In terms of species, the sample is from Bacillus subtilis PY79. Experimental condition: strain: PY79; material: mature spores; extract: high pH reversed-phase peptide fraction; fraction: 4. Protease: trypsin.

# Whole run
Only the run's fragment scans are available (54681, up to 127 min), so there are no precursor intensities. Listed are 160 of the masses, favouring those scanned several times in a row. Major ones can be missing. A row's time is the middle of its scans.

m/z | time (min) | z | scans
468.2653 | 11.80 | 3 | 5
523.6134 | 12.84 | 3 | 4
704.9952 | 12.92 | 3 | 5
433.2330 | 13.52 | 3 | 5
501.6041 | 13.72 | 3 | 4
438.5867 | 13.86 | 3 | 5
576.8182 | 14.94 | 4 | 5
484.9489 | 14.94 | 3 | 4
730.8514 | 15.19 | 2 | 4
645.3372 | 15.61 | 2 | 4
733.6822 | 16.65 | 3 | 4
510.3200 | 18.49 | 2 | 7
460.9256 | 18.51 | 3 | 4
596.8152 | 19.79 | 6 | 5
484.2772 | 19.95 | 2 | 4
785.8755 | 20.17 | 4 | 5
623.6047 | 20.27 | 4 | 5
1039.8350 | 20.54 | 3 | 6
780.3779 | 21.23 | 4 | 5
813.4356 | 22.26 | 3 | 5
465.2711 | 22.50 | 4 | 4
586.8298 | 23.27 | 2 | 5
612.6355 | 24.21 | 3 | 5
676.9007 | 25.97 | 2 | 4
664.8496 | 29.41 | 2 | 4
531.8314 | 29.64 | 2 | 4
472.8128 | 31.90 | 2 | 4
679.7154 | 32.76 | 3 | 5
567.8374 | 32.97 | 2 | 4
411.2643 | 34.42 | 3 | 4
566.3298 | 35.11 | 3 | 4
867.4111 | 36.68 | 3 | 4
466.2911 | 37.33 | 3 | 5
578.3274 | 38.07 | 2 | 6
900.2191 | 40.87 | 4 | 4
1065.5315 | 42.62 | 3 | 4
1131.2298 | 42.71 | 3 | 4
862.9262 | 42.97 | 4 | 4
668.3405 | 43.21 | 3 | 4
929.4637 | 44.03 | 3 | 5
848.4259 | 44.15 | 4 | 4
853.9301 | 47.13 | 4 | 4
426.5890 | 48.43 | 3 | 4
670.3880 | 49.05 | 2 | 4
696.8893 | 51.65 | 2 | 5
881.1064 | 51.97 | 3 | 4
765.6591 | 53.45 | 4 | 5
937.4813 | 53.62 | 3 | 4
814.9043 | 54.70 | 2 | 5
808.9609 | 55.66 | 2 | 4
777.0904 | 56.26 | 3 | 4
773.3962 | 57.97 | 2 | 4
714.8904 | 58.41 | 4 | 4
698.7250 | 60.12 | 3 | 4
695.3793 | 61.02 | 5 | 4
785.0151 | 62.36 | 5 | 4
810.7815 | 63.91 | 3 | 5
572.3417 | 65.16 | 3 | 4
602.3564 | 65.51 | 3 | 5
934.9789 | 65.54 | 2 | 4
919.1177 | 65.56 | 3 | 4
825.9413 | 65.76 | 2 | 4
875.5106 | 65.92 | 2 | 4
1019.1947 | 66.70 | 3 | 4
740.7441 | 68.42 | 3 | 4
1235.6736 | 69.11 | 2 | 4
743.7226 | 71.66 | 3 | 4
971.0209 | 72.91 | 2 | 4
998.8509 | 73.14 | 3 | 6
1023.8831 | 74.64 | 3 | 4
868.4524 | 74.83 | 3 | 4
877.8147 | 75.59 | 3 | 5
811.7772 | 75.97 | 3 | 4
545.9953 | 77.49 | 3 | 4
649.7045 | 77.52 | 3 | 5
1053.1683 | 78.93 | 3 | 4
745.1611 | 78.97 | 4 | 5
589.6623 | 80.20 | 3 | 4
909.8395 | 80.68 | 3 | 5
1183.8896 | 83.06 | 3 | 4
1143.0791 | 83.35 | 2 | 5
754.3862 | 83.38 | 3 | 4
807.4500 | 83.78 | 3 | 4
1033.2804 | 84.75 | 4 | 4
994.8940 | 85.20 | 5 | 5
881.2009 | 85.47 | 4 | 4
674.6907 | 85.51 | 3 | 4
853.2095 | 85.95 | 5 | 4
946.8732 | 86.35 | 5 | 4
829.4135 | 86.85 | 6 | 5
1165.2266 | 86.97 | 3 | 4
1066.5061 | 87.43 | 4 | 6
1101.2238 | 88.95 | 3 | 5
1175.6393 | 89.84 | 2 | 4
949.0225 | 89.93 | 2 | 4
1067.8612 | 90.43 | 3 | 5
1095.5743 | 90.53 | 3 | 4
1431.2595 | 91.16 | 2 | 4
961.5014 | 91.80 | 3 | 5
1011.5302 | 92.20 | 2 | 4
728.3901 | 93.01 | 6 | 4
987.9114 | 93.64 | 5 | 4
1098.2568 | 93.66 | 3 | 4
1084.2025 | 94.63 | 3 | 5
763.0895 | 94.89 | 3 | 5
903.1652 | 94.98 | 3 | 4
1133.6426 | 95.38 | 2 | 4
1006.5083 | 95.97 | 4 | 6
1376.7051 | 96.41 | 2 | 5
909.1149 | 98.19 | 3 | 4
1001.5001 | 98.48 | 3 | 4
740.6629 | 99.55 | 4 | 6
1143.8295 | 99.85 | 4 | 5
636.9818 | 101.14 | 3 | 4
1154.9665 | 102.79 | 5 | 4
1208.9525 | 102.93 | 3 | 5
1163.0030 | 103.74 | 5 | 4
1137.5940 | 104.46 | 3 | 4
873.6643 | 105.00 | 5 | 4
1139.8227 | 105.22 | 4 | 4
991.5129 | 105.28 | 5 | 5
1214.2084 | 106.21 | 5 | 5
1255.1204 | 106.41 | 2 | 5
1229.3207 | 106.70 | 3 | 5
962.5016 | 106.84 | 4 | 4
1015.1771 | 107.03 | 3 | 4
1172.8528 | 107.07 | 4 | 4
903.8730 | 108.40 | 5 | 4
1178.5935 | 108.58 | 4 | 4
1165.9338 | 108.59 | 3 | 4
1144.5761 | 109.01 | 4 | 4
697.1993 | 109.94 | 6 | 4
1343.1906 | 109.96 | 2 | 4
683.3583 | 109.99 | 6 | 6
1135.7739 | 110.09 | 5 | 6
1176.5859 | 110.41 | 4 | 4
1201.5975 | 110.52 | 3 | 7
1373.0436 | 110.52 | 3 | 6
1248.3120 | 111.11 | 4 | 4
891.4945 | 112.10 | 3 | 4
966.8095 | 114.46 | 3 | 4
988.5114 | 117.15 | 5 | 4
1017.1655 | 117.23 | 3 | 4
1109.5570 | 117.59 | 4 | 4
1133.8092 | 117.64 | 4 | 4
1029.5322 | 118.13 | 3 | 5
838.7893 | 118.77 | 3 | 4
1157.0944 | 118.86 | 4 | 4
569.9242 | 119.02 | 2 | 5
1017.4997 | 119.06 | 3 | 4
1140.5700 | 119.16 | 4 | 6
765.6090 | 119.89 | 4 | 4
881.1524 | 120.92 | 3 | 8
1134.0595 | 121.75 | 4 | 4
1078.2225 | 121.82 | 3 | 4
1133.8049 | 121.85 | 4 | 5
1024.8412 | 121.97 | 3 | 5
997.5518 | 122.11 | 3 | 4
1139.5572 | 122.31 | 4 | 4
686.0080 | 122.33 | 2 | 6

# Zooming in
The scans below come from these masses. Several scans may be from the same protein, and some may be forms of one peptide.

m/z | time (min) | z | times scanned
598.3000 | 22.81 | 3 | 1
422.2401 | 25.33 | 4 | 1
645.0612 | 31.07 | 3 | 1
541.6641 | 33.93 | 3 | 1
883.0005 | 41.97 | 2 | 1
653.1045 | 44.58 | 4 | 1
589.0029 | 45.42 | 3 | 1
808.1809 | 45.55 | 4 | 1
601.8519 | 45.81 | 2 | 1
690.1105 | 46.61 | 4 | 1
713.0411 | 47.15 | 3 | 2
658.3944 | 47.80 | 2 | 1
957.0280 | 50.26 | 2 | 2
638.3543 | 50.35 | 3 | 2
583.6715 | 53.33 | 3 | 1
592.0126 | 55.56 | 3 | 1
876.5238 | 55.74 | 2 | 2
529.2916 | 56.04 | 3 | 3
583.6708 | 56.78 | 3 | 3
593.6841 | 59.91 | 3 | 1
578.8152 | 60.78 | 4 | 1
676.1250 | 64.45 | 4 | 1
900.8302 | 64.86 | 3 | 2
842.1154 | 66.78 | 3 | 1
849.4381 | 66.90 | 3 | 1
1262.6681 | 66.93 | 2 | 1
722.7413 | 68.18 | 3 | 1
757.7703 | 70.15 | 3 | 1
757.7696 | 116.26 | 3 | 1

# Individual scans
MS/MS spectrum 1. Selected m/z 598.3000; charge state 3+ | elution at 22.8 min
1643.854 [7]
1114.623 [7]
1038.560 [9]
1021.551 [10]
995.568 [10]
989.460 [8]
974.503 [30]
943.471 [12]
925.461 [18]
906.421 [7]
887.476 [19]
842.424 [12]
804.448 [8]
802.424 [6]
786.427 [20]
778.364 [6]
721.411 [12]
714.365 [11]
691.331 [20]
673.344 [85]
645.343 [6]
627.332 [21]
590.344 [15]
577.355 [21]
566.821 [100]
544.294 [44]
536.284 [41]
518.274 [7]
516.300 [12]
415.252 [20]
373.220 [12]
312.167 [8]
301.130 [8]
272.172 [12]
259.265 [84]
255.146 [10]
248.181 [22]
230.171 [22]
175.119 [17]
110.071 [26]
Peptide matches: {"(+229.16)-GQEM(+15.99)SQTIHYTPR": "almost certain, 99%"}
Protein: Negative regulator of genetic competence ClpC/MecB (clpC, P37571)
Marked peaks: y(1) = 175.119; y(2) = 272.172; y(3) = 373.220; y(4) = 536.284; y(5) = 673.344; y(6) = 786.427; y(7) = 887.476; b(2) = 415.252; b(3) = 544.294; b(4) = 691.331; b(5) = 778.364; b(6) = 906.421; y(2)-NH3 = 255.146; y(4)-H2O = 518.274; b(4)-CH4SO = 627.332; b(5)-CH4SO = 714.365; b(6)-CH4SO = 842.424; b(7)-CH4SO = 943.471; b(7)-H2O = 989.460; a(3) = 516.300; HY internal = 301.130; imm(H) = 110.071; intact tag = 230.171

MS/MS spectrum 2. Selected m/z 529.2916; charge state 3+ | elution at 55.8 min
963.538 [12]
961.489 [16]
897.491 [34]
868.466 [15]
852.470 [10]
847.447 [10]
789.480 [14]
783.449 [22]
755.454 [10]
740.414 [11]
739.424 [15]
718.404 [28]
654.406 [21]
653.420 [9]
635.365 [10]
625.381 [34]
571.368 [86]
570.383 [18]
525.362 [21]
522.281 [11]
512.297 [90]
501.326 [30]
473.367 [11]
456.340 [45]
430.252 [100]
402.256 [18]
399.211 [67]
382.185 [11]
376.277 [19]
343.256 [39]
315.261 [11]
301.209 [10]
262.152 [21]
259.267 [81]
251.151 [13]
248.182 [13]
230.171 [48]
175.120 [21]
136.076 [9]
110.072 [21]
Peptide matches: {"(+229.16)-LLN(+0.98)M(+15.99)ENILHSR": "almost certain, 99%"}
Protein: Negative regulator of genetic competence ClpC/MecB (clpC, P37571)
Marked peaks: y(1) = 175.120; y(2) = 262.152; y(3) = 399.211; y(4) = 512.297; y(5) = 625.381; y(6) = 739.424; y(7) = 868.466; b(1) = 343.256; b(2) = 456.340; b(3) = 571.368; b(4) = 718.404; b(5) = 847.447; b(6) = 961.489; y(3)-NH3 = 382.185; b(4)-CH4SO = 654.406; b(5)-CH4SO = 783.449; b(6)-CH4SO = 897.491; a(1) = 315.261; LH internal = 251.151; imm(H) = 110.072; intact tag = 230.171

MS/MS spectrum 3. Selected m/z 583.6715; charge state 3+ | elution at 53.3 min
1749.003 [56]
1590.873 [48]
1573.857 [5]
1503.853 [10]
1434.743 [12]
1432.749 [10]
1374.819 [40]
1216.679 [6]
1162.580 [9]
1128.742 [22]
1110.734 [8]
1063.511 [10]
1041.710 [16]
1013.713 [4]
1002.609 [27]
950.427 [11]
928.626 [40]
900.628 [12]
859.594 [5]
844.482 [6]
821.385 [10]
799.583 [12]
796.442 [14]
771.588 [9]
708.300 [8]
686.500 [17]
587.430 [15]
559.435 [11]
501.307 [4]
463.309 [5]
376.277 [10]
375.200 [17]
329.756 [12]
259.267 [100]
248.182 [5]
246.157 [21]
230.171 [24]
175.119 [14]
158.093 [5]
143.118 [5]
Peptide matches: {"(+229.16)-K(+229.16)VIELSMDEAR": "almost certain, 99%"}
Protein: Negative regulator of genetic competence ClpC/MecB (clpC, P37571)
Marked peaks: y(1) = 175.119; y(2) = 246.157; y(3) = 375.200; y(6) = 708.300; y(7) = 821.385; y(8) = 950.427; y(9) = 1063.511; y(10) = 1162.580; b(1) = 587.430; b(2) = 686.500; b(3) = 799.583; b(4) = 928.626; b(5) = 1041.710; b(6) = 1128.742; b(8) = 1374.819; b(9) = 1503.853; y(1)-NH3 = 158.093; b(6)-H2O = 1110.734; a(1) = 559.435; a(3) = 771.588; a(4) = 900.628; a(5) = 1013.713; precursor = 1749.003; intact tag = 230.171

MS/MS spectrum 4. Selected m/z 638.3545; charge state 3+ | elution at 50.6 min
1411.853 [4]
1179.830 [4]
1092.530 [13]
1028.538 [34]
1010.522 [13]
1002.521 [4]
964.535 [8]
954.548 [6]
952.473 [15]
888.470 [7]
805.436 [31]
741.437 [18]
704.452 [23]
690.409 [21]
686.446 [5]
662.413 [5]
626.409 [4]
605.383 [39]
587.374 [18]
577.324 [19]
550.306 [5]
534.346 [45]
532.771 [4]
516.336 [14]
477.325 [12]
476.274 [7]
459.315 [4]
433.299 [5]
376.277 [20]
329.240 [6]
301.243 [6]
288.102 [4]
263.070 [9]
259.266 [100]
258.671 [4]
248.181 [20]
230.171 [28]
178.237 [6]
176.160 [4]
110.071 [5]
Peptide matches: {"(+229.16)-VM(+15.99)TLDM(+15.99)GTVVAGTK(+229.16)": "almost certain, 99%"}
Protein: Negative regulator of genetic competence ClpC/MecB (clpC, P37571)
Marked peaks: y(1) = 376.277; y(2) = 477.325; y(3) = 534.346; y(4) = 605.383; y(5) = 704.452; b(1) = 329.240; b(2) = 476.274; b(3) = 577.324; b(4) = 690.409; b(5) = 805.436; b(6) = 952.473; y(2)-H2O = 459.315; y(3)-H2O = 516.336; y(3)-H2O 2+ = 258.671; y(4)-H2O = 587.374; y(5)-H2O = 686.446; b(4)-CH4SO = 626.409; b(5)-CH4SO = 741.437; b(6)-CH4SO = 888.470; b(8)-H2O = 1092.530; a(1) = 301.243; a(4) = 662.413; DM(+15.99) internal = 263.070; intact tag = 230.171

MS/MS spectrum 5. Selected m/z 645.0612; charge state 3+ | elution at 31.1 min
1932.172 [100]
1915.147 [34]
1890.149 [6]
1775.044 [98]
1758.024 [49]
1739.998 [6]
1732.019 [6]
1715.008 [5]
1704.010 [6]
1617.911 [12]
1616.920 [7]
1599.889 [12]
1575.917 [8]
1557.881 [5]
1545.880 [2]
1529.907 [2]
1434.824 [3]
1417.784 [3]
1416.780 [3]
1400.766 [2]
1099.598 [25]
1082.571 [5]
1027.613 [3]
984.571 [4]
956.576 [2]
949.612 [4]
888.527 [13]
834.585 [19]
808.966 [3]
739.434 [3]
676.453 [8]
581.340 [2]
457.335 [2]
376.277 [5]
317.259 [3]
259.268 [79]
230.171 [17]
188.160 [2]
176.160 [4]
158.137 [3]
Peptide matches: {"(+229.16)-LREQVEDTK(+229.16)K(+229.16)": "highly likely, 90%"}
Protein: Negative regulator of genetic competence ClpC/MecB (clpC, P37571)
Marked peaks: y(1) = 376.277; y(3) = 834.585; y(4) = 949.612; y(8) = 1434.824; b(6) = 984.571; b(7) = 1099.598; b(4)-NH3 = 739.434; b(7)-NH3 = 1082.571; a(6) = 956.576; intact tag = 230.171

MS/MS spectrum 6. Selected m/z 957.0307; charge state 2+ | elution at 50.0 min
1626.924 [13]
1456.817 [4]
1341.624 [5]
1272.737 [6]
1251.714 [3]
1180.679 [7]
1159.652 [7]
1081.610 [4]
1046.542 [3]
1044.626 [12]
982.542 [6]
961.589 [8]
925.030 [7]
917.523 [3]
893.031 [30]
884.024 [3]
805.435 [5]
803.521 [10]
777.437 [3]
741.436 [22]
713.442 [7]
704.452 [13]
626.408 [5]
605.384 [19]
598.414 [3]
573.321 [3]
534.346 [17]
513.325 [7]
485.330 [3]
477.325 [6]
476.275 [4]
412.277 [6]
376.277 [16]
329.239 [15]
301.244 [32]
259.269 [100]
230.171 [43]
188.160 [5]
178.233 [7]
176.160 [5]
The same neutral mass as scan 4, in a different charge state. The peaks in common include that scan's b(1), b(2), b(5), y(1), y(2), y(3), y(4) and y(5).
Peptide matches: {"(+229.16)-VM(+15.99)TLDM(+15.99)GTVVAGTK(+229.16)": "almost certain, 99%"}
Protein: Negative regulator of genetic competence ClpC/MecB (clpC, P37571)
Marked peaks: y(1) = 376.277; y(2) = 477.325; y(3) = 534.346; y(4) = 605.384; y(5) = 704.452; y(6) = 803.521; y(8) = 961.589; b(1) = 329.239; b(2) = 476.275; b(5) = 805.435; y(9)-CH4SO = 1044.626; y(10)-CH4SO = 1159.652; y(11)-CH4SO = 1272.737; b(2)-CH4SO = 412.277; b(3)-CH4SO = 513.325; b(4)-CH4SO = 626.408; b(5)-CH4SO = 741.436; b(8)-CH4SO = 1046.542; a(1) = 301.244; a(5) = 777.437; precursor-CH4SO 2+ = 925.030; intact tag = 230.171

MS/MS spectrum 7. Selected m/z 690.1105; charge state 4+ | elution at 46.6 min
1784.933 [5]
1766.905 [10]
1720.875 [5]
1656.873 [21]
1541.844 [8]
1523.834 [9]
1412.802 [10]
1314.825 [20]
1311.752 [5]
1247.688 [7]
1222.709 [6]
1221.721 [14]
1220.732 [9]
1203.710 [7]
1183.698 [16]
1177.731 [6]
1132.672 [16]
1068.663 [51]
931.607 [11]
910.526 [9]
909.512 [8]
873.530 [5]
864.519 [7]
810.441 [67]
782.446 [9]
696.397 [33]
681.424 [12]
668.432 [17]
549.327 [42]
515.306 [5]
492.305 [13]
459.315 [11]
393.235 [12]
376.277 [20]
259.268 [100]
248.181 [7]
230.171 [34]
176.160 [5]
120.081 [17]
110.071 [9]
Peptide matches: {"(+229.16)-YVGFNVQDETQN(+0.98)HK(+229.16)DM(+15.99)K(+229.16)": "highly likely, 90%", "(+229.16)-YVGFNVQDETQNHK(+229.16)DM(+15.99)K(+229.16) picked at isotope +1": "less likely, 5%"}
Either deamidation, or the instrument picked a heavier isotope.
Protein: Negative regulator of genetic competence ClpC/MecB (clpC, P37571)
Marked peaks under the best match: y(1) = 376.277; y(5) = 1132.672; y(6) = 1247.688; y(10) = 1720.875; b(1) = 393.235; b(2) = 492.305; b(3) = 549.327; b(4) = 696.397; b(5) = 810.441; b(6) = 909.512; y(2)-CH4SO = 459.315; y(4)-CH4SO = 931.607; y(5)-CH4SO = 1068.663; y(6)-CH4SO = 1183.698; y(7)-CH4SO = 1311.752; y(8)-CH4SO = 1412.802; y(9)-CH4SO = 1541.844; y(10)-CH4SO = 1656.873; y(11)-CH4SO = 1784.933; a(5) = 782.446; imm(H) = 110.071; imm(F) = 120.081; intact tag = 230.171

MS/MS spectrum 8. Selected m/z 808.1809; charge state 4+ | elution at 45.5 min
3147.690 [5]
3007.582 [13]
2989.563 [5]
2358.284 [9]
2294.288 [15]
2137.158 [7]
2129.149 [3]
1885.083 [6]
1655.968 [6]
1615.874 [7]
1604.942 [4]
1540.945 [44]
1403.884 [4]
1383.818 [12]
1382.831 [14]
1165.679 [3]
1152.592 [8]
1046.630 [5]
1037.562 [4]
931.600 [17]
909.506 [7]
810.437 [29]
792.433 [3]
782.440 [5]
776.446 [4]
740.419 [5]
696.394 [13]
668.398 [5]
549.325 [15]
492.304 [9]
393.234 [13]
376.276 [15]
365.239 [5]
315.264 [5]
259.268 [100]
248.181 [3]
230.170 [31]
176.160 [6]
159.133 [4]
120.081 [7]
Compared with scan 7, this peptide measures about 472.28 Da heavier. The peaks in common include scan 7's b(1), b(2), b(3), b(4), b(5), b(6) and y(1). Moved by the same mass: that scan's y(5) to 1604.942 (y(7) here).
Peptide matches: {"(+229.16)-YVGFNVQDETQN(+0.98)HK(+229.16)DM(+15.99)K(+229.16)DK(+229.16)": "about even, 55%", "(+229.16)-YVGFNVQDETQNHK(+229.16)DM(+15.99)K(+229.16)DK(+229.16) picked at isotope +1": "less likely, 30%", "(+229.16)-YVGFNVQDETQ(+0.98)NHK(+229.16)DM(+15.99)K(+229.16)DK(+229.16)": "less likely, 10%"}
Protein: Negative regulator of genetic competence ClpC/MecB (clpC, P37571)
Marked peaks under the best match: y(1) = 376.276; y(7) = 1604.942; b(1) = 393.234; b(2) = 492.304; b(3) = 549.325; b(4) = 696.394; b(5) = 810.437; b(6) = 909.506; b(7) = 1037.562; b(8) = 1152.592; y(4)-CH4SO = 931.600; y(5)-CH4SO = 1046.630; y(6)-CH4SO = 1403.884; y(7)-CH4SO = 1540.945; y(8)-CH4SO = 1655.968; y(10)-CH4SO = 1885.083; y(12)-CH4SO = 2129.149; b(5)-H2O = 792.433; a(1) = 365.239; a(4) = 668.398; a(5) = 782.440; imm(F) = 120.081; intact tag = 230.170

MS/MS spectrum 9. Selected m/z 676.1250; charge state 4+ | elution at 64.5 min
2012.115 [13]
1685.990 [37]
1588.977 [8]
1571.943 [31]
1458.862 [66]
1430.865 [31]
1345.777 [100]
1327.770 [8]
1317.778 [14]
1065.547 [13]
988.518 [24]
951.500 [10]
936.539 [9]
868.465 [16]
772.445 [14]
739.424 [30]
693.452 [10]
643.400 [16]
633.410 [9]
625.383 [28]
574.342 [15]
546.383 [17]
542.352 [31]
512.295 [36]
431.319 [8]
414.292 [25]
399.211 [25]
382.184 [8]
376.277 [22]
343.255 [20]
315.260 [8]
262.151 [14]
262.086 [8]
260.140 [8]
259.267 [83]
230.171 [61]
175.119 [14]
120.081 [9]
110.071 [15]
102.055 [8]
Peptide matches: {"(+229.16)-IAQTETDK(+229.16)LLNM(+15.99)ENILHSR picked at isotope +1": "almost certain, 99%"}
Protein: Negative regulator of genetic competence ClpC/MecB (clpC, P37571)
Marked peaks: y(1) = 175.119; y(2) = 262.151; y(3) = 399.211; y(4) = 512.295; y(5) = 625.383; y(6) = 739.424; y(7) = 868.465; b(1) = 343.255; b(2) = 414.292; b(3) = 542.352; b(4) = 643.400; b(5) = 772.445; b(7) = 988.518; b(8) = 1345.777; b(9) = 1458.862; b(10) = 1571.943; b(11) = 1685.990; y(3)-NH3 = 382.184; y(8)-CH4SO = 951.500; y(9)-CH4SO = 1065.547; b(8)-H2O = 1327.770; b(14)-CH4SO = 2012.115; a(1) = 315.260; a(8) = 1317.778; a(9) = 1430.865; NM(+15.99) internal = 262.086; TDK(+229.16) internal = 574.342; imm(E) = 102.055; imm(H) = 110.071; intact tag = 230.171

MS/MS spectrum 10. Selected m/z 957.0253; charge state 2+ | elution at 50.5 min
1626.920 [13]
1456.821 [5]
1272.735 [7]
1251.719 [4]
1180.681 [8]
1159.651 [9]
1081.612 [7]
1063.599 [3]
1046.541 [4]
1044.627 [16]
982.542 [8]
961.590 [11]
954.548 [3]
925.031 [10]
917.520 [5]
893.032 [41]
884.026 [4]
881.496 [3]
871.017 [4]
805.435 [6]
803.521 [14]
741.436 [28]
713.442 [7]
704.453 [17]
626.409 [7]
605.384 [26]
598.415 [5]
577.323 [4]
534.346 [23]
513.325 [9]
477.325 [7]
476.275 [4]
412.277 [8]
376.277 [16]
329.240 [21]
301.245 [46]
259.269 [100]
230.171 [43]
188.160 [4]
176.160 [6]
Same neutral mass as scan 4, in a different charge state and at about the same time. The peaks in common include that scan's b(2), b(3), b(5), y(1), y(2), y(3), y(4) and y(5).
Peptide matches: {"(+229.16)-VM(+15.99)TLDM(+15.99)GTVVAGTK(+229.16)": "almost certain, 99%"}
Protein: Negative regulator of genetic competence ClpC/MecB (clpC, P37571)
Marked peaks: y(1) = 376.277; y(2) = 477.325; y(3) = 534.346; y(4) = 605.384; y(5) = 704.453; y(6) = 803.521; y(8) = 961.590; b(1) = 329.240; b(2) = 476.275; b(3) = 577.323; b(5) = 805.435; y(9)-CH4SO = 1044.627; y(10)-CH4SO = 1159.651; y(11)-CH4SO = 1272.735; b(2)-CH4SO = 412.277; b(3)-CH4SO = 513.325; b(4)-CH4SO = 626.409; b(5)-CH4SO = 741.436; b(8)-CH4SO = 1046.541; a(1) = 301.245; precursor-CH4SO 2+ = 925.031; intact tag = 230.171

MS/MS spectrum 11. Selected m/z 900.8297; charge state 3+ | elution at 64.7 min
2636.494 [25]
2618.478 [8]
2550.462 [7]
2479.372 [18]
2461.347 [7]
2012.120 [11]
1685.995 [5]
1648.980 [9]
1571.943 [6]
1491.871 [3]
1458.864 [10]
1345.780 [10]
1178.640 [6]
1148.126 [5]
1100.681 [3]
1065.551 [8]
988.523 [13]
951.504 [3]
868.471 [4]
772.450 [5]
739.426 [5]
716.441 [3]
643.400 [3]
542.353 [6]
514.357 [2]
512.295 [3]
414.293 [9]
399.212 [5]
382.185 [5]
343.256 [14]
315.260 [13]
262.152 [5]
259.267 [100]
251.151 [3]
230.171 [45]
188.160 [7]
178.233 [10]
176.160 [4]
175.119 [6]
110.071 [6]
Relative to scan 2, this peptide measures about 1114.61 Da heavier. Recurring here: scan 2's b(1), y(1), y(2), y(3), y(4), y(6) and y(7). Moved by the same mass: that scan's b(3) to 1685.995 (b(11) here).
Peptide matches: {"(+229.16)-IAQTETDK(+229.16)LLNM(+15.99)ENILHSR": "almost certain, 99%"}
Protein: Negative regulator of genetic competence ClpC/MecB (clpC, P37571)
Marked peaks: y(1) = 175.119; y(2) = 262.152; y(3) = 399.212; y(4) = 512.295; y(6) = 739.426; y(7) = 868.471; b(1) = 343.256; b(2) = 414.293; b(3) = 542.353; b(4) = 643.400; b(5) = 772.450; b(7) = 988.523; b(8) = 1345.780; b(9) = 1458.864; b(10) = 1571.943; b(11) = 1685.995; y(3)-NH3 = 382.185; y(8)-CH4SO = 951.504; y(9)-CH4SO = 1065.551; y(10)-CH4SO = 1178.640; y(12)-CH4SO = 1648.980; b(14)-CH4SO = 2012.120; a(1) = 315.260; a(3) = 514.357; imm(H) = 110.071; intact tag = 230.171

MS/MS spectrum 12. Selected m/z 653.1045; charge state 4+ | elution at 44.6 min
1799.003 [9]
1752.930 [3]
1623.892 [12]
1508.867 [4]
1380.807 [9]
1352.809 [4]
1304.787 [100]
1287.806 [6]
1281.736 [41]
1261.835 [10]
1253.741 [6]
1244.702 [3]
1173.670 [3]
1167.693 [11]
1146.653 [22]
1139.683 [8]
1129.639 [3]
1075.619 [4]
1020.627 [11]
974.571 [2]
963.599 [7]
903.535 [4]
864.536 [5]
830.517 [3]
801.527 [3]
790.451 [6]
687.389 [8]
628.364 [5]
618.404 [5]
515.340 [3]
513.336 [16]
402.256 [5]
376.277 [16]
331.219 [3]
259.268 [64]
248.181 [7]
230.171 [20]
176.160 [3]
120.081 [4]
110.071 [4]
Peptide matches: {"(+229.16)-NK(+229.16)YVGFNVQDETQN(+0.98)HK(+229.16)": "almost certain, 98%"}
Protein: Negative regulator of genetic competence ClpC/MecB (clpC, P37571)
Marked peaks: y(1) = 376.277; y(2) = 513.336; y(3) = 628.364; b(3) = 864.536; b(4) = 963.599; b(5) = 1020.627; b(6) = 1167.693; b(7) = 1281.736; b(8) = 1380.807; b(9) = 1508.867; b(10) = 1623.892; b(11) = 1752.930; a(7) = 1253.741; a(8) = 1352.809; imm(H) = 110.071; imm(F) = 120.081; intact tag = 230.171

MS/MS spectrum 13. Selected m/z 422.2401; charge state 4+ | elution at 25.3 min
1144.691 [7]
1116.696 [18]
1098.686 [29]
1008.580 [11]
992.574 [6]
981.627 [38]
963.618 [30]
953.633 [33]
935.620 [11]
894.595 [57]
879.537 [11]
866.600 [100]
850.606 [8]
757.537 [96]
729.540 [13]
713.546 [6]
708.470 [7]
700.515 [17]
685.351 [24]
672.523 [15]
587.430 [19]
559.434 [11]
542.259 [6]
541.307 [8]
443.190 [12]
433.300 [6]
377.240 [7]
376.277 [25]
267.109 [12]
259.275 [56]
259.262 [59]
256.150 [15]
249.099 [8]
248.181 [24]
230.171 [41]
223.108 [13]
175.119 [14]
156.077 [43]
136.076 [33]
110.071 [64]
Peptide matches: {"(+229.16)-K(+229.16)LGHSYVGTEH": "almost certain, 99%"}
Protein: Negative regulator of genetic competence ClpC/MecB (clpC, P37571)
Marked peaks: y(1) = 156.077; y(4) = 443.190; y(5) = 542.259; b(1) = 587.430; b(2) = 700.515; b(3) = 757.537; b(4) = 894.595; b(5) = 981.627; b(6) = 1144.691; y(2)-H2O = 267.109; b(5)-H2O = 963.618; a(1) = 559.434; a(2) = 672.523; a(3) = 729.540; a(4) = 866.600; a(5) = 953.633; a(6) = 1116.696; imm(H) = 110.071; imm(Y) = 136.076; intact tag = 230.171

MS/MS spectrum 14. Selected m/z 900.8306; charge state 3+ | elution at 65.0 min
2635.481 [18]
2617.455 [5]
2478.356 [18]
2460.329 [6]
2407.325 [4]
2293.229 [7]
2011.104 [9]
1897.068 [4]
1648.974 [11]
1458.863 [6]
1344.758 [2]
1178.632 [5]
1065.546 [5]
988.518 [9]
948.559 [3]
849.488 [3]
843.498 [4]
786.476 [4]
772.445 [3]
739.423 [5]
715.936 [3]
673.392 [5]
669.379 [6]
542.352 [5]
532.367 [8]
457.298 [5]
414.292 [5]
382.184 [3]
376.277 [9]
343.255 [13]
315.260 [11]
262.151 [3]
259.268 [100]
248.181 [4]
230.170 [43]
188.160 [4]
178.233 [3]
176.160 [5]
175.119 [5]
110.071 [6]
Same precursor as scan 11 and at about the same time. Shared peaks include scan 11's b(2), b(3), b(5), b(7), b(9), y(1), y(2) and y(6).
Peptide matches: {"(+229.16)-IAQTETDK(+229.16)LLNM(+15.99)ENILHSR": "almost certain, 99%"}
Protein: Negative regulator of genetic competence ClpC/MecB (clpC, P37571)
Marked peaks: y(1) = 175.119; y(2) = 262.151; y(6) = 739.423; b(1) = 343.255; b(2) = 414.292; b(3) = 542.352; b(5) = 772.445; b(7) = 988.518; b(8) 2+ = 673.392; b(9) = 1458.863; b(10) 2+ = 786.476; b(11) 2+ = 843.498; y(3)-NH3 = 382.184; y(9)-CH4SO = 1065.546; y(10)-CH4SO = 1178.632; y(12)-CH4SO = 1648.974; a(1) = 315.260; imm(H) = 110.071; intact tag = 230.170

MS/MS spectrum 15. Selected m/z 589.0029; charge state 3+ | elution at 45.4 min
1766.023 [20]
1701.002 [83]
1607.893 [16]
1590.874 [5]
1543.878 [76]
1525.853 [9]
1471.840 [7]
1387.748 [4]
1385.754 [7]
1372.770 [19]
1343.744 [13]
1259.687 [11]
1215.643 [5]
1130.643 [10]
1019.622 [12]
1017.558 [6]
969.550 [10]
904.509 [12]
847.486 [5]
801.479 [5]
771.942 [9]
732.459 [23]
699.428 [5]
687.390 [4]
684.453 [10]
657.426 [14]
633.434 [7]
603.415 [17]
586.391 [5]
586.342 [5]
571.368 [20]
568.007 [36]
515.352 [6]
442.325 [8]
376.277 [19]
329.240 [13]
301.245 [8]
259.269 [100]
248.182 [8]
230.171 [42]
Peptide matches: {"(+229.16)-VIELSM(+15.99)DEARK(+229.16)": "almost certain, 99%"}
Protein: Negative regulator of genetic competence ClpC/MecB (clpC, P37571)
Marked peaks: y(1) = 376.277; y(3) = 603.415; y(4) = 732.459; y(5) = 847.486; b(1) = 329.240; b(2) = 442.325; b(3) = 571.368; b(4) = 684.453; y(2)-NH3 = 515.352; y(3)-NH3 = 586.391; y(7)-CH4SO = 1017.558; y(8)-CH4SO = 1130.643; y(9)-CH4SO = 1259.687; y(10)-CH4SO = 1372.770; b(7)-CH4SO = 969.550; a(1) = 301.245; intact tag = 230.171

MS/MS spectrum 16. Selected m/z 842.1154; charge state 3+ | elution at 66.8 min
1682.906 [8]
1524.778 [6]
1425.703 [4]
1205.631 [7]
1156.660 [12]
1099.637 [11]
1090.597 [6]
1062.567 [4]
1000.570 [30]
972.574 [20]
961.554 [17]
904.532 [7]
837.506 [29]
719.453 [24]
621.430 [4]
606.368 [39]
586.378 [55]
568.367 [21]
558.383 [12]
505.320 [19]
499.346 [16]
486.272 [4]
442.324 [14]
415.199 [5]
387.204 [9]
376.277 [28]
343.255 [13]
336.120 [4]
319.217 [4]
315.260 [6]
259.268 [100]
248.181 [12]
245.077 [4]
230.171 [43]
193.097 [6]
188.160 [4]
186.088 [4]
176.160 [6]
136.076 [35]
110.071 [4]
Peptide matches: {"(+229.16)-LVGSPPGYVGYDEGGQLTEK(+229.16)": "almost certain, 99%"}
Protein: Negative regulator of genetic competence ClpC/MecB (clpC, P37571)
Marked peaks: y(1) = 376.277; y(2) = 505.320; y(3) = 606.368; y(4) = 719.453; y(6) = 904.532; y(7) = 961.554; y(8) = 1090.597; y(9) = 1205.631; y(11) = 1425.703; y(12) = 1524.778; b(1) = 343.255; b(2) = 442.324; b(3) = 499.346; b(4) = 586.378; b(7) = 837.506; b(8) = 1000.570; b(9) = 1099.637; b(10) = 1156.660; b(4)-H2O = 568.367; a(1) = 315.260; a(4) = 558.383; a(8) = 972.574; GQ internal = 186.088; DE internal = 245.077; GYD internal = 336.120; PPGY internal = 415.199; imm(Y) = 136.076; intact tag = 230.171

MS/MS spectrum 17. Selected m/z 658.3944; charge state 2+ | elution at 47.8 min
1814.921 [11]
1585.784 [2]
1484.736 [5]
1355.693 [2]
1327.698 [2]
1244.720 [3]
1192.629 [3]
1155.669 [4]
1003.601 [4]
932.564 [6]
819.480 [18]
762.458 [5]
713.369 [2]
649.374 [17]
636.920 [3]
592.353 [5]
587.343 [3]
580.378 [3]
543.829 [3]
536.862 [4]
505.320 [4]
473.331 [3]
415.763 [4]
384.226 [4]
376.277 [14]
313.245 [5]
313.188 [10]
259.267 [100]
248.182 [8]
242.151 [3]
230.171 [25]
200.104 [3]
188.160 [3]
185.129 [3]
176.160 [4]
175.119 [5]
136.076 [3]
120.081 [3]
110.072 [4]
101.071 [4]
Peptide matches: {"ALQALGLGSEK(+229.16)": "almost certain, 99%"}
Protein: Negative regulator of genetic competence ClpC/MecB (clpC, P37571)
Marked peaks: y(1) = 376.277; y(2) = 505.320; y(3) = 592.353; y(4) = 649.374; y(5) = 762.458; y(6) = 819.480; y(7) = 932.564; y(8) = 1003.601; b(2) = 185.129; b(3) = 313.188; b(4) = 384.226; ALG internal = 242.151; imm(Q) = 101.071; intact tag = 230.171

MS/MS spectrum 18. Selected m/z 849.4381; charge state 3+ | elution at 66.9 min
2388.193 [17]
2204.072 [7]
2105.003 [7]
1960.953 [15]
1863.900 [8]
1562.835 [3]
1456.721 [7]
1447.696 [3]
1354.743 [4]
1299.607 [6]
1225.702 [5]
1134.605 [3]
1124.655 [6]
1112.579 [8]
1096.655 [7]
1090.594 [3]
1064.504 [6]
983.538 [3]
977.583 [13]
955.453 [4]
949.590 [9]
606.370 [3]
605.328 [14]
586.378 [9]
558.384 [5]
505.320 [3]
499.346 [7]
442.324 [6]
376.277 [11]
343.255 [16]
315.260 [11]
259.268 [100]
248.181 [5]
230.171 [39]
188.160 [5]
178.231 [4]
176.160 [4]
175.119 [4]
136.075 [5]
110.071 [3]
Relative to scan 16, this peptide measures about 21.97 Da heavier. Shared peaks include that scan's b(1), b(2), b(3), b(4), y(1), y(2), y(3) and y(8). Moved by the same mass: scan 16's y(11) to 1447.696.
Peptide matches: {"(+229.16)-LVGSPPGYVGYDEGGQLTEK(+229.16) with a sodium ion in place of a proton (+21.982 Da); the site is not settled": "highly likely, 90%"}
Protein: Negative regulator of genetic competence ClpC/MecB (clpC, P37571)
Marked peaks: y(1) = 376.277; y(2) = 505.320; y(3) = 606.370; y(8) = 1090.594; y(11) = 1447.696; y(15) = 1863.900; y(16) = 1960.953; y(18) = 2105.003; y(19) = 2204.072; b(1) = 343.255; b(2) = 442.324; b(3) = 499.346; b(4) = 586.378; b(12) = 1456.721; a(1) = 315.260; a(4) = 558.384; imm(Y) = 136.075; intact tag = 230.171

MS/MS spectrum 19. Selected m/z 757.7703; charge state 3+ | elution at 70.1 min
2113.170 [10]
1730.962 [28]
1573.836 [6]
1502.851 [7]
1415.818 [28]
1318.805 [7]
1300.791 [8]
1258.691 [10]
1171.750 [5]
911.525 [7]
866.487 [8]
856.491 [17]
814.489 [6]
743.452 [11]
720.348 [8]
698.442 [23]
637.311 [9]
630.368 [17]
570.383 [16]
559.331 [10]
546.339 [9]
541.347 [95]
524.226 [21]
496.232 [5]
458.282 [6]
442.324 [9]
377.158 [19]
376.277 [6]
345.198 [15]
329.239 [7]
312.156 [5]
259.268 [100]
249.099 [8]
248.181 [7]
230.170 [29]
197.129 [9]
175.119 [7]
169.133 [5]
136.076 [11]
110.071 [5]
Peptide matches: {"(+229.16)-DLTAIAK(+229.16)EDSLDPVIGR": "almost certain, 99%"}
Protein: Negative regulator of genetic competence ClpC/MecB (clpC, P37571)
Marked peaks: y(1) = 175.119; y(5) = 541.347; y(8) = 856.491; b(1) = 345.198; b(2) = 458.282; b(3) = 559.331; b(4) = 630.368; b(5) = 743.452; b(6) = 814.489; b(7) = 1171.750; b(8) = 1300.791; b(9) = 1415.818; b(10) = 1502.851; b(12) = 1730.962; PV-CO internal = 169.133; PV internal = 197.129; DPV internal = 312.156; intact tag = 230.170

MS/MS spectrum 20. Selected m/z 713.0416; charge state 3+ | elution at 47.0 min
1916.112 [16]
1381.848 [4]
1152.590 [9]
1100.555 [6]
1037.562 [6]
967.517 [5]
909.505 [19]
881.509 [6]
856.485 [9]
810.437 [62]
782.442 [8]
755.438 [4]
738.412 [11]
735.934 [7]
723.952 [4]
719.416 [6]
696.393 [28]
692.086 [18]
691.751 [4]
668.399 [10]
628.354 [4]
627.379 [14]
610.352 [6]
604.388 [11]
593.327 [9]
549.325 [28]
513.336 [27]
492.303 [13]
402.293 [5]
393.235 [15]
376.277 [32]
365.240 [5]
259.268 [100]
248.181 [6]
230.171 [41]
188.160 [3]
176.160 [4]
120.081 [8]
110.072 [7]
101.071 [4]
Compared with scan 7, the neutral mass is about 620.31 Da lighter. Shared peaks include scan 7's b(1), b(2), b(3), b(4), b(5), b(6) and y(1). Moved by the same mass: that scan's y(6) to 627.379 (y(3) here), y(10) to 1100.555 (y(7) here).
Peptide matches: {"(+229.16)-YVGFNVQDETQNHK(+229.16)": "almost certain, 99%"}
Protein: Negative regulator of genetic competence ClpC/MecB (clpC, P37571)
Marked peaks: y(1) = 376.277; y(2) = 513.336; y(3) = 627.379; y(4) = 755.438; y(5) = 856.485; y(7) = 1100.555; b(1) = 393.235; b(2) = 492.303; b(3) = 549.325; b(4) = 696.393; b(5) = 810.437; b(6) = 909.505; b(7) = 1037.562; b(8) = 1152.590; y(3)-NH3 = 610.352; y(4)-NH3 = 738.412; y(6)-H2O = 967.517; a(1) = 365.240; a(4) = 668.399; a(5) = 782.442; a(6) = 881.509; imm(Q) = 101.071; imm(H) = 110.072; imm(F) = 120.081; intact tag = 230.171

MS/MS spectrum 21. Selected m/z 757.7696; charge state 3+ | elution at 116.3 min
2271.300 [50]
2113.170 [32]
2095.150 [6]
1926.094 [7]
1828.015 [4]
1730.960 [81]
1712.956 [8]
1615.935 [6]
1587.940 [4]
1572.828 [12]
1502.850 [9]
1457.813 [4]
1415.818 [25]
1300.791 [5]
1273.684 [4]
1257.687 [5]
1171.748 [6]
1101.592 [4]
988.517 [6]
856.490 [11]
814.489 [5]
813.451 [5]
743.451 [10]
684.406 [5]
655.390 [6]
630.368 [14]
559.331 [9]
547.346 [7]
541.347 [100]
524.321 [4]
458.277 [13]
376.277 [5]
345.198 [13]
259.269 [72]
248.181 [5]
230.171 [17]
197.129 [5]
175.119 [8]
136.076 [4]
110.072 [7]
Same precursor as scan 19, but 46 min later. The peaks in common include scan 19's b(7), b(8), b(9), b(10), b(12), y(1), y(5) and y(8).
Peptide matches: {"(+229.16)-DLTAIAK(+229.16)EDSLDPVIGR": "almost certain, 99%"}
Protein: Negative regulator of genetic competence ClpC/MecB (clpC, P37571)
Marked peaks: y(1) = 175.119; y(5) = 541.347; y(8) = 856.490; y(11) = 1457.813; b(1) = 345.198; b(2) = 458.277; b(3) = 559.331; b(4) = 630.368; b(5) = 743.451; b(6) = 814.489; b(7) = 1171.748; b(8) = 1300.791; b(9) = 1415.818; b(10) = 1502.850; b(11) = 1615.935; b(12) = 1730.960; b(13) = 1828.015; y(5)-NH3 = 524.321; a(11) = 1587.940; precursor = 2271.300; PV internal = 197.129; intact tag = 230.171

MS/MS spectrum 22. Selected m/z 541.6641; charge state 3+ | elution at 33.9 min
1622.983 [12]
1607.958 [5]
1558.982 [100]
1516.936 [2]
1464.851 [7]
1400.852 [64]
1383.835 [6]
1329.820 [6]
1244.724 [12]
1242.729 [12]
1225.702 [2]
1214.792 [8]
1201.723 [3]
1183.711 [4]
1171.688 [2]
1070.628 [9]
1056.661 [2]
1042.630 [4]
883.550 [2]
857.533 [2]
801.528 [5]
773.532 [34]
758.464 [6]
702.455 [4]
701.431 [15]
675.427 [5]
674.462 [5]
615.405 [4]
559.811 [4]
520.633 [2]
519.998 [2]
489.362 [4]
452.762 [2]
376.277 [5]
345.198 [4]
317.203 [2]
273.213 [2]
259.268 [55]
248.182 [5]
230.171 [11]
Peptide matches: {"(+229.16)-DK(+229.16)VM(+15.99)GELK(+229.16)": "almost certain, 99%"}
Protein: Negative regulator of genetic competence ClpC/MecB (clpC, P37571)
Marked peaks: y(1) = 376.277; y(2) = 489.362; y(4) = 675.427; b(1) = 345.198; b(2) = 702.455; b(3) = 801.528; y(5)-CH4SO = 758.464; y(6)-CH4SO = 857.533; y(7)-CH4SO = 1214.792; b(6)-CH4SO = 1070.628; b(7)-CH4SO = 1183.711; a(1) = 317.203; a(2) = 674.462; a(3) = 773.532; precursor = 1622.983; intact tag = 230.171

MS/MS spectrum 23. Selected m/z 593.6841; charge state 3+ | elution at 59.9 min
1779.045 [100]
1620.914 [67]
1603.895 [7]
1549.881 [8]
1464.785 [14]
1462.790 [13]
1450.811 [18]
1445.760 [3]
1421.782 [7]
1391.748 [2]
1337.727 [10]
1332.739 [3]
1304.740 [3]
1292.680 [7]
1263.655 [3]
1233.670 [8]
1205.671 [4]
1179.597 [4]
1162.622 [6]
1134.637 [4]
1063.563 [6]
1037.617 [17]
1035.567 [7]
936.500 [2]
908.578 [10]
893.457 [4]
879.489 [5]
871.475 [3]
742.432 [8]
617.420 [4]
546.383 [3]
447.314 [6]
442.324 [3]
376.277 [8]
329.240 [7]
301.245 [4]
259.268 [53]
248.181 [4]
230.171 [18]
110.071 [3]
Peptide matches: {"(+229.16)-VIGQDEAVVAVAK(+229.16) with a sodium ion in place of a proton (+21.982 Da) (unlocalised)": "highly likely, 90%"}
Protein: Negative regulator of genetic competence ClpC/MecB (clpC, P37571)
Marked peaks: y(1) = 376.277; y(2) = 447.314; y(3) = 546.383; y(4) = 617.420; y(8) = 1037.617; y(11) = 1337.727; y(12) = 1450.811; b(1) = 329.240; b(2) = 442.324; b(5) = 742.432; b(6) = 893.457; b(8) = 1063.563; b(9) = 1162.622; b(10) = 1233.670; b(11) = 1332.739; y(9)-H2O = 1134.637; a(1) = 301.245; a(8) = 1035.567; a(10) = 1205.671; a(11) = 1304.740; precursor = 1779.045; intact tag = 230.171

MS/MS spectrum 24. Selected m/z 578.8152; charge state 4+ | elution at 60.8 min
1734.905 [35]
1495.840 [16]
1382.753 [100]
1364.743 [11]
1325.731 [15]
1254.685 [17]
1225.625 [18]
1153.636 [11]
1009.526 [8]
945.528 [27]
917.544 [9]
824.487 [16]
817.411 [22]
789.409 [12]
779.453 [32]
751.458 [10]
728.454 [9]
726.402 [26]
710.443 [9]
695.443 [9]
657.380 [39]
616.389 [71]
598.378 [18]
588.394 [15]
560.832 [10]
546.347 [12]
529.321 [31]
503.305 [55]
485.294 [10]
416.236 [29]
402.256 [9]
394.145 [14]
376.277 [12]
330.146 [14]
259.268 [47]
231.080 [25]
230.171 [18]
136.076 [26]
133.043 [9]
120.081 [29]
Peptide matches: {"(+229.16)-GELQC(+57.02)IGATTLDEYRK(+229.16)": "almost certain, 99%"}
Protein: Negative regulator of genetic competence ClpC/MecB (clpC, P37571)
Marked peaks: y(1) = 376.277; y(3) = 695.443; y(4) = 824.487; y(7) = 1153.636; y(8) = 1254.685; y(9) = 1325.731; y(10) = 1382.753; y(11) = 1495.840; b(2) = 416.236; b(3) = 529.321; b(4) = 657.380; b(5) = 817.411; y(10)-H2O = 1364.743; imm(C(cam)) = 133.043; imm(Y) = 136.076; intact tag = 230.171

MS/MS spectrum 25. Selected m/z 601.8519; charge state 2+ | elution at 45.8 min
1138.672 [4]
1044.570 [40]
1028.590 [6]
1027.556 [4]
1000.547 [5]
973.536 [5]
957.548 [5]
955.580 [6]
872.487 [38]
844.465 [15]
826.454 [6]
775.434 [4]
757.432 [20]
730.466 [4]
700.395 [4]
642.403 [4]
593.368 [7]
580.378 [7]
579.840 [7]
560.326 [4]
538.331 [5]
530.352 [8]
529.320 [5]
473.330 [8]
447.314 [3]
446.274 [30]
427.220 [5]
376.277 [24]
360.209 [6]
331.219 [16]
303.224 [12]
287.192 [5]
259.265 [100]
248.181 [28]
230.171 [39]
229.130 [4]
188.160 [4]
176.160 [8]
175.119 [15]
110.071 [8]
Peptide matches: {"(+229.16)-TPTLDSLAR": "almost certain, 99%"}
Protein: Negative regulator of genetic competence ClpC/MecB (clpC, P37571)
Marked peaks: y(1) = 175.119; y(4) = 446.274; y(7) = 775.434; y(8) = 872.487; b(1) = 331.219; b(3) = 529.320; b(4) = 642.403; b(5) = 757.432; b(6) = 844.465; b(7) = 957.548; b(8) = 1028.590; y(2)-NH3 = 229.130; b(6)-H2O = 826.454; a(1) = 303.224; PTLD internal = 427.220; intact tag = 230.171

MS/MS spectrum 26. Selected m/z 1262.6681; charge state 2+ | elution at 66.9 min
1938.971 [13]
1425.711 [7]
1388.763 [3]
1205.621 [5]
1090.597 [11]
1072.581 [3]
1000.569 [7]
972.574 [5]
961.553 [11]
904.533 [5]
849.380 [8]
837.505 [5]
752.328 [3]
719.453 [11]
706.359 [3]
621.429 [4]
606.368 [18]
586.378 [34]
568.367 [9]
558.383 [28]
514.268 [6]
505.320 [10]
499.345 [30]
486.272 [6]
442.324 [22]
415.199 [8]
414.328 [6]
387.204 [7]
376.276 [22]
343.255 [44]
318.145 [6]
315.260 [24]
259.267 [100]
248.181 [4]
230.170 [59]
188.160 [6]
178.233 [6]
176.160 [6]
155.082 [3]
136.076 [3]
Same neutral mass as scan 16, in a different charge state and at about the same time. The peaks in common include scan 16's y(2), y(3), y(4), y(6), y(7), y(8), y(9) and y(11).
Peptide matches: {"(+229.16)-LVGSPPGYVGYDEGGQLTEK(+229.16)": "almost certain, 99%"}
Protein: Negative regulator of genetic competence ClpC/MecB (clpC, P37571)
Marked peaks: y(1) = 376.276; y(2) = 505.320; y(3) = 606.368; y(4) = 719.453; y(6) = 904.533; y(7) = 961.553; y(8) = 1090.597; y(9) = 1205.621; y(11) = 1425.711; y(16) = 1938.971; b(1) = 343.255; b(2) = 442.324; b(3) = 499.345; b(4) = 586.378; b(7) = 837.505; b(8) = 1000.569; y(8)-H2O = 1072.581; b(4)-H2O = 568.367; a(1) = 315.260; a(2) = 414.328; a(4) = 558.383; a(8) = 972.574; PG internal = 155.082; PGY internal = 318.145; PPGY internal = 415.199; PPGYV internal = 514.268; imm(Y) = 136.076; intact tag = 230.170

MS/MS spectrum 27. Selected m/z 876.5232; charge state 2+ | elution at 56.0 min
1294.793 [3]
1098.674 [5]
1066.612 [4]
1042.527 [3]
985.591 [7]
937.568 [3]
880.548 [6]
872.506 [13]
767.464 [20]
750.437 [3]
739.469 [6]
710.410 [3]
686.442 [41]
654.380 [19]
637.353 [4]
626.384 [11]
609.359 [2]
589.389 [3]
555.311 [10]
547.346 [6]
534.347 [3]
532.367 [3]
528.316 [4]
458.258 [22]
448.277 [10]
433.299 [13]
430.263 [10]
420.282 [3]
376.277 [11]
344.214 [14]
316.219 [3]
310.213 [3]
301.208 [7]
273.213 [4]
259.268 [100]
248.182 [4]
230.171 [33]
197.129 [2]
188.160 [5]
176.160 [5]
Peptide matches: {"(+229.16)-NNPVLIGEPGVGK(+229.16)": "almost certain, 99%"}
Protein: Negative regulator of genetic competence ClpC/MecB (clpC, P37571) (or a close relative)
Marked peaks: y(1) = 376.277; y(2) = 433.299; y(3) = 532.367; y(4) = 589.389; y(5) = 686.442; y(7) = 872.506; y(8) = 985.591; y(9) = 1098.674; y(11) = 1294.793; b(1) = 344.214; b(2) = 458.258; b(3) = 555.311; b(4) = 654.380; b(5) = 767.464; b(6) = 880.548; b(7) = 937.568; b(8) = 1066.612; b(4)-NH3 = 637.353; b(5)-NH3 = 750.437; a(1) = 316.219; a(2) = 430.263; a(4) = 626.384; a(5) = 739.469; PV internal = 197.129; PVL internal = 310.213; PVLIGE internal = 609.359; intact tag = 230.171

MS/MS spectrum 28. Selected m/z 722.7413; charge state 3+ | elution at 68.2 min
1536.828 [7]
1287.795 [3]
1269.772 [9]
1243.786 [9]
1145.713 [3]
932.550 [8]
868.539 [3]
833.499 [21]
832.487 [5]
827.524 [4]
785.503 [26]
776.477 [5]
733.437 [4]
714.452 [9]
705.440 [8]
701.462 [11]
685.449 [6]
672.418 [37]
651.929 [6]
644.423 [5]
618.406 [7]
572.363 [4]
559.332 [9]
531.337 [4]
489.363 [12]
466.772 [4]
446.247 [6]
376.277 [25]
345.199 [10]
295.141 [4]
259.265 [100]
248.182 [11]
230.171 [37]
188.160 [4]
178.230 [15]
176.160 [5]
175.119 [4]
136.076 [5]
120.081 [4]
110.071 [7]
Peptide matches: {"(+229.16)-N(+0.98)TILIM(+15.99)TSNVGASELK(+229.16)": "almost certain, 99%"}
Protein: Negative regulator of genetic competence ClpC/MecB (clpC, P37571)
Marked peaks: y(1) = 376.277; y(2) = 489.363; y(3) = 618.406; y(4) = 705.440; y(5) = 776.477; y(6) = 833.499; b(1) = 345.199; b(2) = 446.247; b(3) = 559.332; b(4) = 672.418; b(5) = 785.503; b(6)-CH4SO = 868.539; a(3) = 531.337; a(4) = 644.423; intact tag = 230.171

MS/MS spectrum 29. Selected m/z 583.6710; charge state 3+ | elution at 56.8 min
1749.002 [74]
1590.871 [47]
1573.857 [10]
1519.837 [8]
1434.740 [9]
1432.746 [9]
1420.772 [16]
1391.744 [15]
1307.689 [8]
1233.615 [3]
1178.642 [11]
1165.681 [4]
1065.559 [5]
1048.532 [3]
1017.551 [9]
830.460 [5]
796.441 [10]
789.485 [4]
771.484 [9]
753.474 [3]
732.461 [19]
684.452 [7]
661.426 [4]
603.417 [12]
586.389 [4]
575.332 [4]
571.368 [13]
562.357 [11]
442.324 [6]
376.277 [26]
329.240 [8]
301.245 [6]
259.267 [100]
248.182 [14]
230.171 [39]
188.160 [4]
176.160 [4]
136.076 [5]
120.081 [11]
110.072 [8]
Against scan 15, this peptide measures about 16.00 Da lighter. Recurring here: that scan's b(1), b(2), b(3), b(4), y(1), y(3) and y(4).
Peptide matches: {"(+229.16)-VIELSMDEARK(+229.16)": "almost certain, 99%"}
Protein: Negative regulator of genetic competence ClpC/MecB (clpC, P37571)
Marked peaks: y(1) = 376.277; y(3) = 603.417; y(4) = 732.461; y(7) = 1065.559; y(8) = 1178.642; y(9) = 1307.689; y(10) = 1420.772; b(1) = 329.240; b(2) = 442.324; b(3) = 571.368; b(4) = 684.452; b(5) = 771.484; b(7) = 1017.551; y(3)-NH3 = 586.389; y(5)-NH3 = 830.460; y(7)-NH3 = 1048.532; b(5)-H2O = 753.474; a(1) = 301.245; precursor = 1749.002; intact tag = 230.171

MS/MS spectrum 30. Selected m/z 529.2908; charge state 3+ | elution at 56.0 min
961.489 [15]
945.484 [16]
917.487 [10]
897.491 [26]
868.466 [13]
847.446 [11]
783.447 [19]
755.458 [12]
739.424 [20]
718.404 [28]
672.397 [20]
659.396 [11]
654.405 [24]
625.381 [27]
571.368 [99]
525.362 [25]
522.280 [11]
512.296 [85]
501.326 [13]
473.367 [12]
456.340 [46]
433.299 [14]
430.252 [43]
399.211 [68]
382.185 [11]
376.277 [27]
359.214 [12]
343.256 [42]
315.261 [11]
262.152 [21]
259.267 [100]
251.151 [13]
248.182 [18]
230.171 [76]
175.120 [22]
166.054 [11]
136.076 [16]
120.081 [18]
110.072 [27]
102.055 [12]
The same precursor as scan 2 and at about the same time. Recurring here: that scan's b(6), y(1), y(2), y(3), y(4), y(5), y(6) and y(7).
Peptide matches: {"(+229.16)-LLN(+0.98)M(+15.99)ENILHSR": "almost certain, 99%"}
Protein: Negative regulator of genetic competence ClpC/MecB (clpC, P37571)
Marked peaks: y(1) = 175.120; y(2) = 262.152; y(3) = 399.211; y(4) = 512.296; y(5) = 625.381; y(6) = 739.424; y(7) = 868.466; b(1) = 343.256; b(2) = 456.340; b(3) = 571.368; b(4) = 718.404; b(5) = 847.446; b(6) = 961.489; y(3)-NH3 = 382.185; b(4)-CH4SO = 654.405; b(5)-CH4SO = 783.447; b(6)-CH4SO = 897.491; a(1) = 315.261; LH internal = 251.151; imm(E) = 102.055; imm(H) = 110.072; intact tag = 230.171

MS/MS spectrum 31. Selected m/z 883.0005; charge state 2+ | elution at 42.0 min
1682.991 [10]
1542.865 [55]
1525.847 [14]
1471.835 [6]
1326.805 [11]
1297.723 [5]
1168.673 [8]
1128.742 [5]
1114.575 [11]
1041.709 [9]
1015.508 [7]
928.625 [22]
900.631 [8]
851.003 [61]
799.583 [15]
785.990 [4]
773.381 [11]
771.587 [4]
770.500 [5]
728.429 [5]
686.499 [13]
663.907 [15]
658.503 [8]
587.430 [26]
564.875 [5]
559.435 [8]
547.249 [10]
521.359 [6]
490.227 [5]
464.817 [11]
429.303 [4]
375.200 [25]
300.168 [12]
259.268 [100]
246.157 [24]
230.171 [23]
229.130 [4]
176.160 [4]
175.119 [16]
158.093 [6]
Against scan 3, this peptide measures about 15.99 Da heavier. Shared peaks include that scan's b(2), b(3), b(4), b(5), b(6), y(1), y(2) and y(3).
Peptide matches: {"(+229.16)-K(+229.16)VIELSM(+15.99)DEAR": "almost certain, 99%"}
Protein: Negative regulator of genetic competence ClpC/MecB (clpC, P37571)
Marked peaks: y(1) = 175.119; y(2) = 246.157; y(3) = 375.200; y(4) = 490.227; b(1) = 587.430; b(2) = 686.499; b(3) = 799.583; b(4) = 928.625; b(5) = 1041.709; b(5) 2+ = 521.359; b(6) = 1128.742; b(6) 2+ = 564.875; y(1)-NH3 = 158.093; y(2)-NH3 = 229.130; y(7)-CH4SO = 773.381; y(9)-CH4SO = 1015.508; y(10)-CH4SO = 1114.575; b(8)-CH4SO = 1326.805; a(1) = 559.435; a(2) = 658.503; a(3) = 771.587; a(4) = 900.631; precursor-CH4SO 2+ = 851.003; intact tag = 230.171

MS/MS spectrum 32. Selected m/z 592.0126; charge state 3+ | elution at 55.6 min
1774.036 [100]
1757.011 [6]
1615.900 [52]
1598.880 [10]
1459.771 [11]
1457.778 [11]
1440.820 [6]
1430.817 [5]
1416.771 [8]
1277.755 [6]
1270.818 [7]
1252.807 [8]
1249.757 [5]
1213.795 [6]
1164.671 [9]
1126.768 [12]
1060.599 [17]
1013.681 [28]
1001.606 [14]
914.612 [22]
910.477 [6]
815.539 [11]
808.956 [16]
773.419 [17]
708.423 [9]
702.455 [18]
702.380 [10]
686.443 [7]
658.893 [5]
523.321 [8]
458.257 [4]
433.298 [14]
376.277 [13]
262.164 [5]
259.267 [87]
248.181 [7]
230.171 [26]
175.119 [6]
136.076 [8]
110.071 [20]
Peptide matches: {"(+229.16)-NNPVLIGEPGVGK(+229.16) and a sodium ion in place of a proton (+21.982 Da), position not fixed by the fragments": "about even, 40%", "anything else": "about even, 60%"}
Protein: Negative regulator of genetic competence ClpC/MecB (clpC, P37571) (or a close relative), if the peptide is right
Marked peaks: y(1) = 376.277; y(2) = 433.298; y(5) = 686.443; y(11) 2+ = 658.893; y(12) = 1430.817; b(2) = 458.257; precursor = 1774.036; intact tag = 230.171

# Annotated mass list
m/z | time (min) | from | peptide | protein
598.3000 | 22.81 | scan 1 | (+229.16)-GQEM(+15.99)SQTIHYTPR | clpC
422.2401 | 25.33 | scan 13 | (+229.16)-K(+229.16)LGHSYVGTEH | clpC
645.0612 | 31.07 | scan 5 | (+229.16)-LREQVEDTK(+229.16)K(+229.16) | clpC
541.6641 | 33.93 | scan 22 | (+229.16)-DK(+229.16)VM(+15.99)GELK(+229.16) | clpC
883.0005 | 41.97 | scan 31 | (+229.16)-K(+229.16)VIELSM(+15.99)DEAR | clpC
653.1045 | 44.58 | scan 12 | (+229.16)-NK(+229.16)YVGFNVQDETQN(+0.98)HK(+229.16) | clpC
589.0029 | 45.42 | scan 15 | (+229.16)-VIELSM(+15.99)DEARK(+229.16) | clpC
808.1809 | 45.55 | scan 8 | (+229.16)-YVGFNVQDETQN(+0.98)HK(+229.16)DM(+15.99)K(+229.16)DK(+229.16) (modification uncertain) | clpC
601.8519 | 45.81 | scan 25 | (+229.16)-TPTLDSLAR | clpC
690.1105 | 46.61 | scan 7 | (+229.16)-YVGFNVQDETQN(+0.98)HK(+229.16)DM(+15.99)K(+229.16) | clpC
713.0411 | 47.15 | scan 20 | (+229.16)-YVGFNVQDETQNHK(+229.16) | clpC
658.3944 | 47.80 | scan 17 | ALQALGLGSEK(+229.16) | clpC
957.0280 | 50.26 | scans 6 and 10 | (+229.16)-VM(+15.99)TLDM(+15.99)GTVVAGTK(+229.16) | clpC
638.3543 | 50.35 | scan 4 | (+229.16)-VM(+15.99)TLDM(+15.99)GTVVAGTK(+229.16) | clpC
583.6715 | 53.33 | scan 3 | (+229.16)-K(+229.16)VIELSMDEAR | clpC
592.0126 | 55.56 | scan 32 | (+229.16)-NNPVLIGEPGVGK(+229.16), carrying a sodium ion in place of a proton (+21.982 Da) at an undetermined site (only a guess) | clpC (or a close relative), if the peptide is right
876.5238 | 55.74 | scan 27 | (+229.16)-NNPVLIGEPGVGK(+229.16) | clpC (or a close relative)
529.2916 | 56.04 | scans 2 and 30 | (+229.16)-LLN(+0.98)M(+15.99)ENILHSR | clpC
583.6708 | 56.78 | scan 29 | (+229.16)-VIELSMDEARK(+229.16) | clpC
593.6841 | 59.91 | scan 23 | (+229.16)-VIGQDEAVVAVAK(+229.16) with a sodium ion in place of a proton (+21.982 Da); the site is not settled | clpC
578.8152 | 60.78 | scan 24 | (+229.16)-GELQC(+57.02)IGATTLDEYRK(+229.16) | clpC
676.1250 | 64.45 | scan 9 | (+229.16)-IAQTETDK(+229.16)LLNM(+15.99)ENILHSR picked at isotope +1 | clpC
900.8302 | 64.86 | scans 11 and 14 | (+229.16)-IAQTETDK(+229.16)LLNM(+15.99)ENILHSR | clpC
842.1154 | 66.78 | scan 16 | (+229.16)-LVGSPPGYVGYDEGGQLTEK(+229.16) | clpC
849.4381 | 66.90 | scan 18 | (+229.16)-LVGSPPGYVGYDEGGQLTEK(+229.16), carrying a sodium ion in place of a proton (+21.982 Da) at an undetermined site | clpC
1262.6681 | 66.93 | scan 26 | (+229.16)-LVGSPPGYVGYDEGGQLTEK(+229.16) | clpC
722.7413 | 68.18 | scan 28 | (+229.16)-N(+0.98)TILIM(+15.99)TSNVGASELK(+229.16) | clpC
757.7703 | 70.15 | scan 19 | (+229.16)-DLTAIAK(+229.16)EDSLDPVIGR | clpC
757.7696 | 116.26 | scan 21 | (+229.16)-DLTAIAK(+229.16)EDSLDPVIGR | clpC

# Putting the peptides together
- Scans 1, 2, 3, 4, 5, 6, 7, 8, 9, 10, 11, 12, 13, 14, 15, 16, 17, 18, 19, 20, 21, 22, 23, 24, 25, 26, 27, 28, 29, 30 and 31: 21 peptides of Negative regulator of genetic competence ClpC/MecB (clpC, P37571). These scans cover residues 49-59, 71-83, 86-107, 160-185, 202-214, 239-252, 307-322, 449-458, 491-522, 586-605, 651-666 and 668-694 of its 810 residues. 1 of the peptides could also come from a close relative. Scan 32 may belong here too.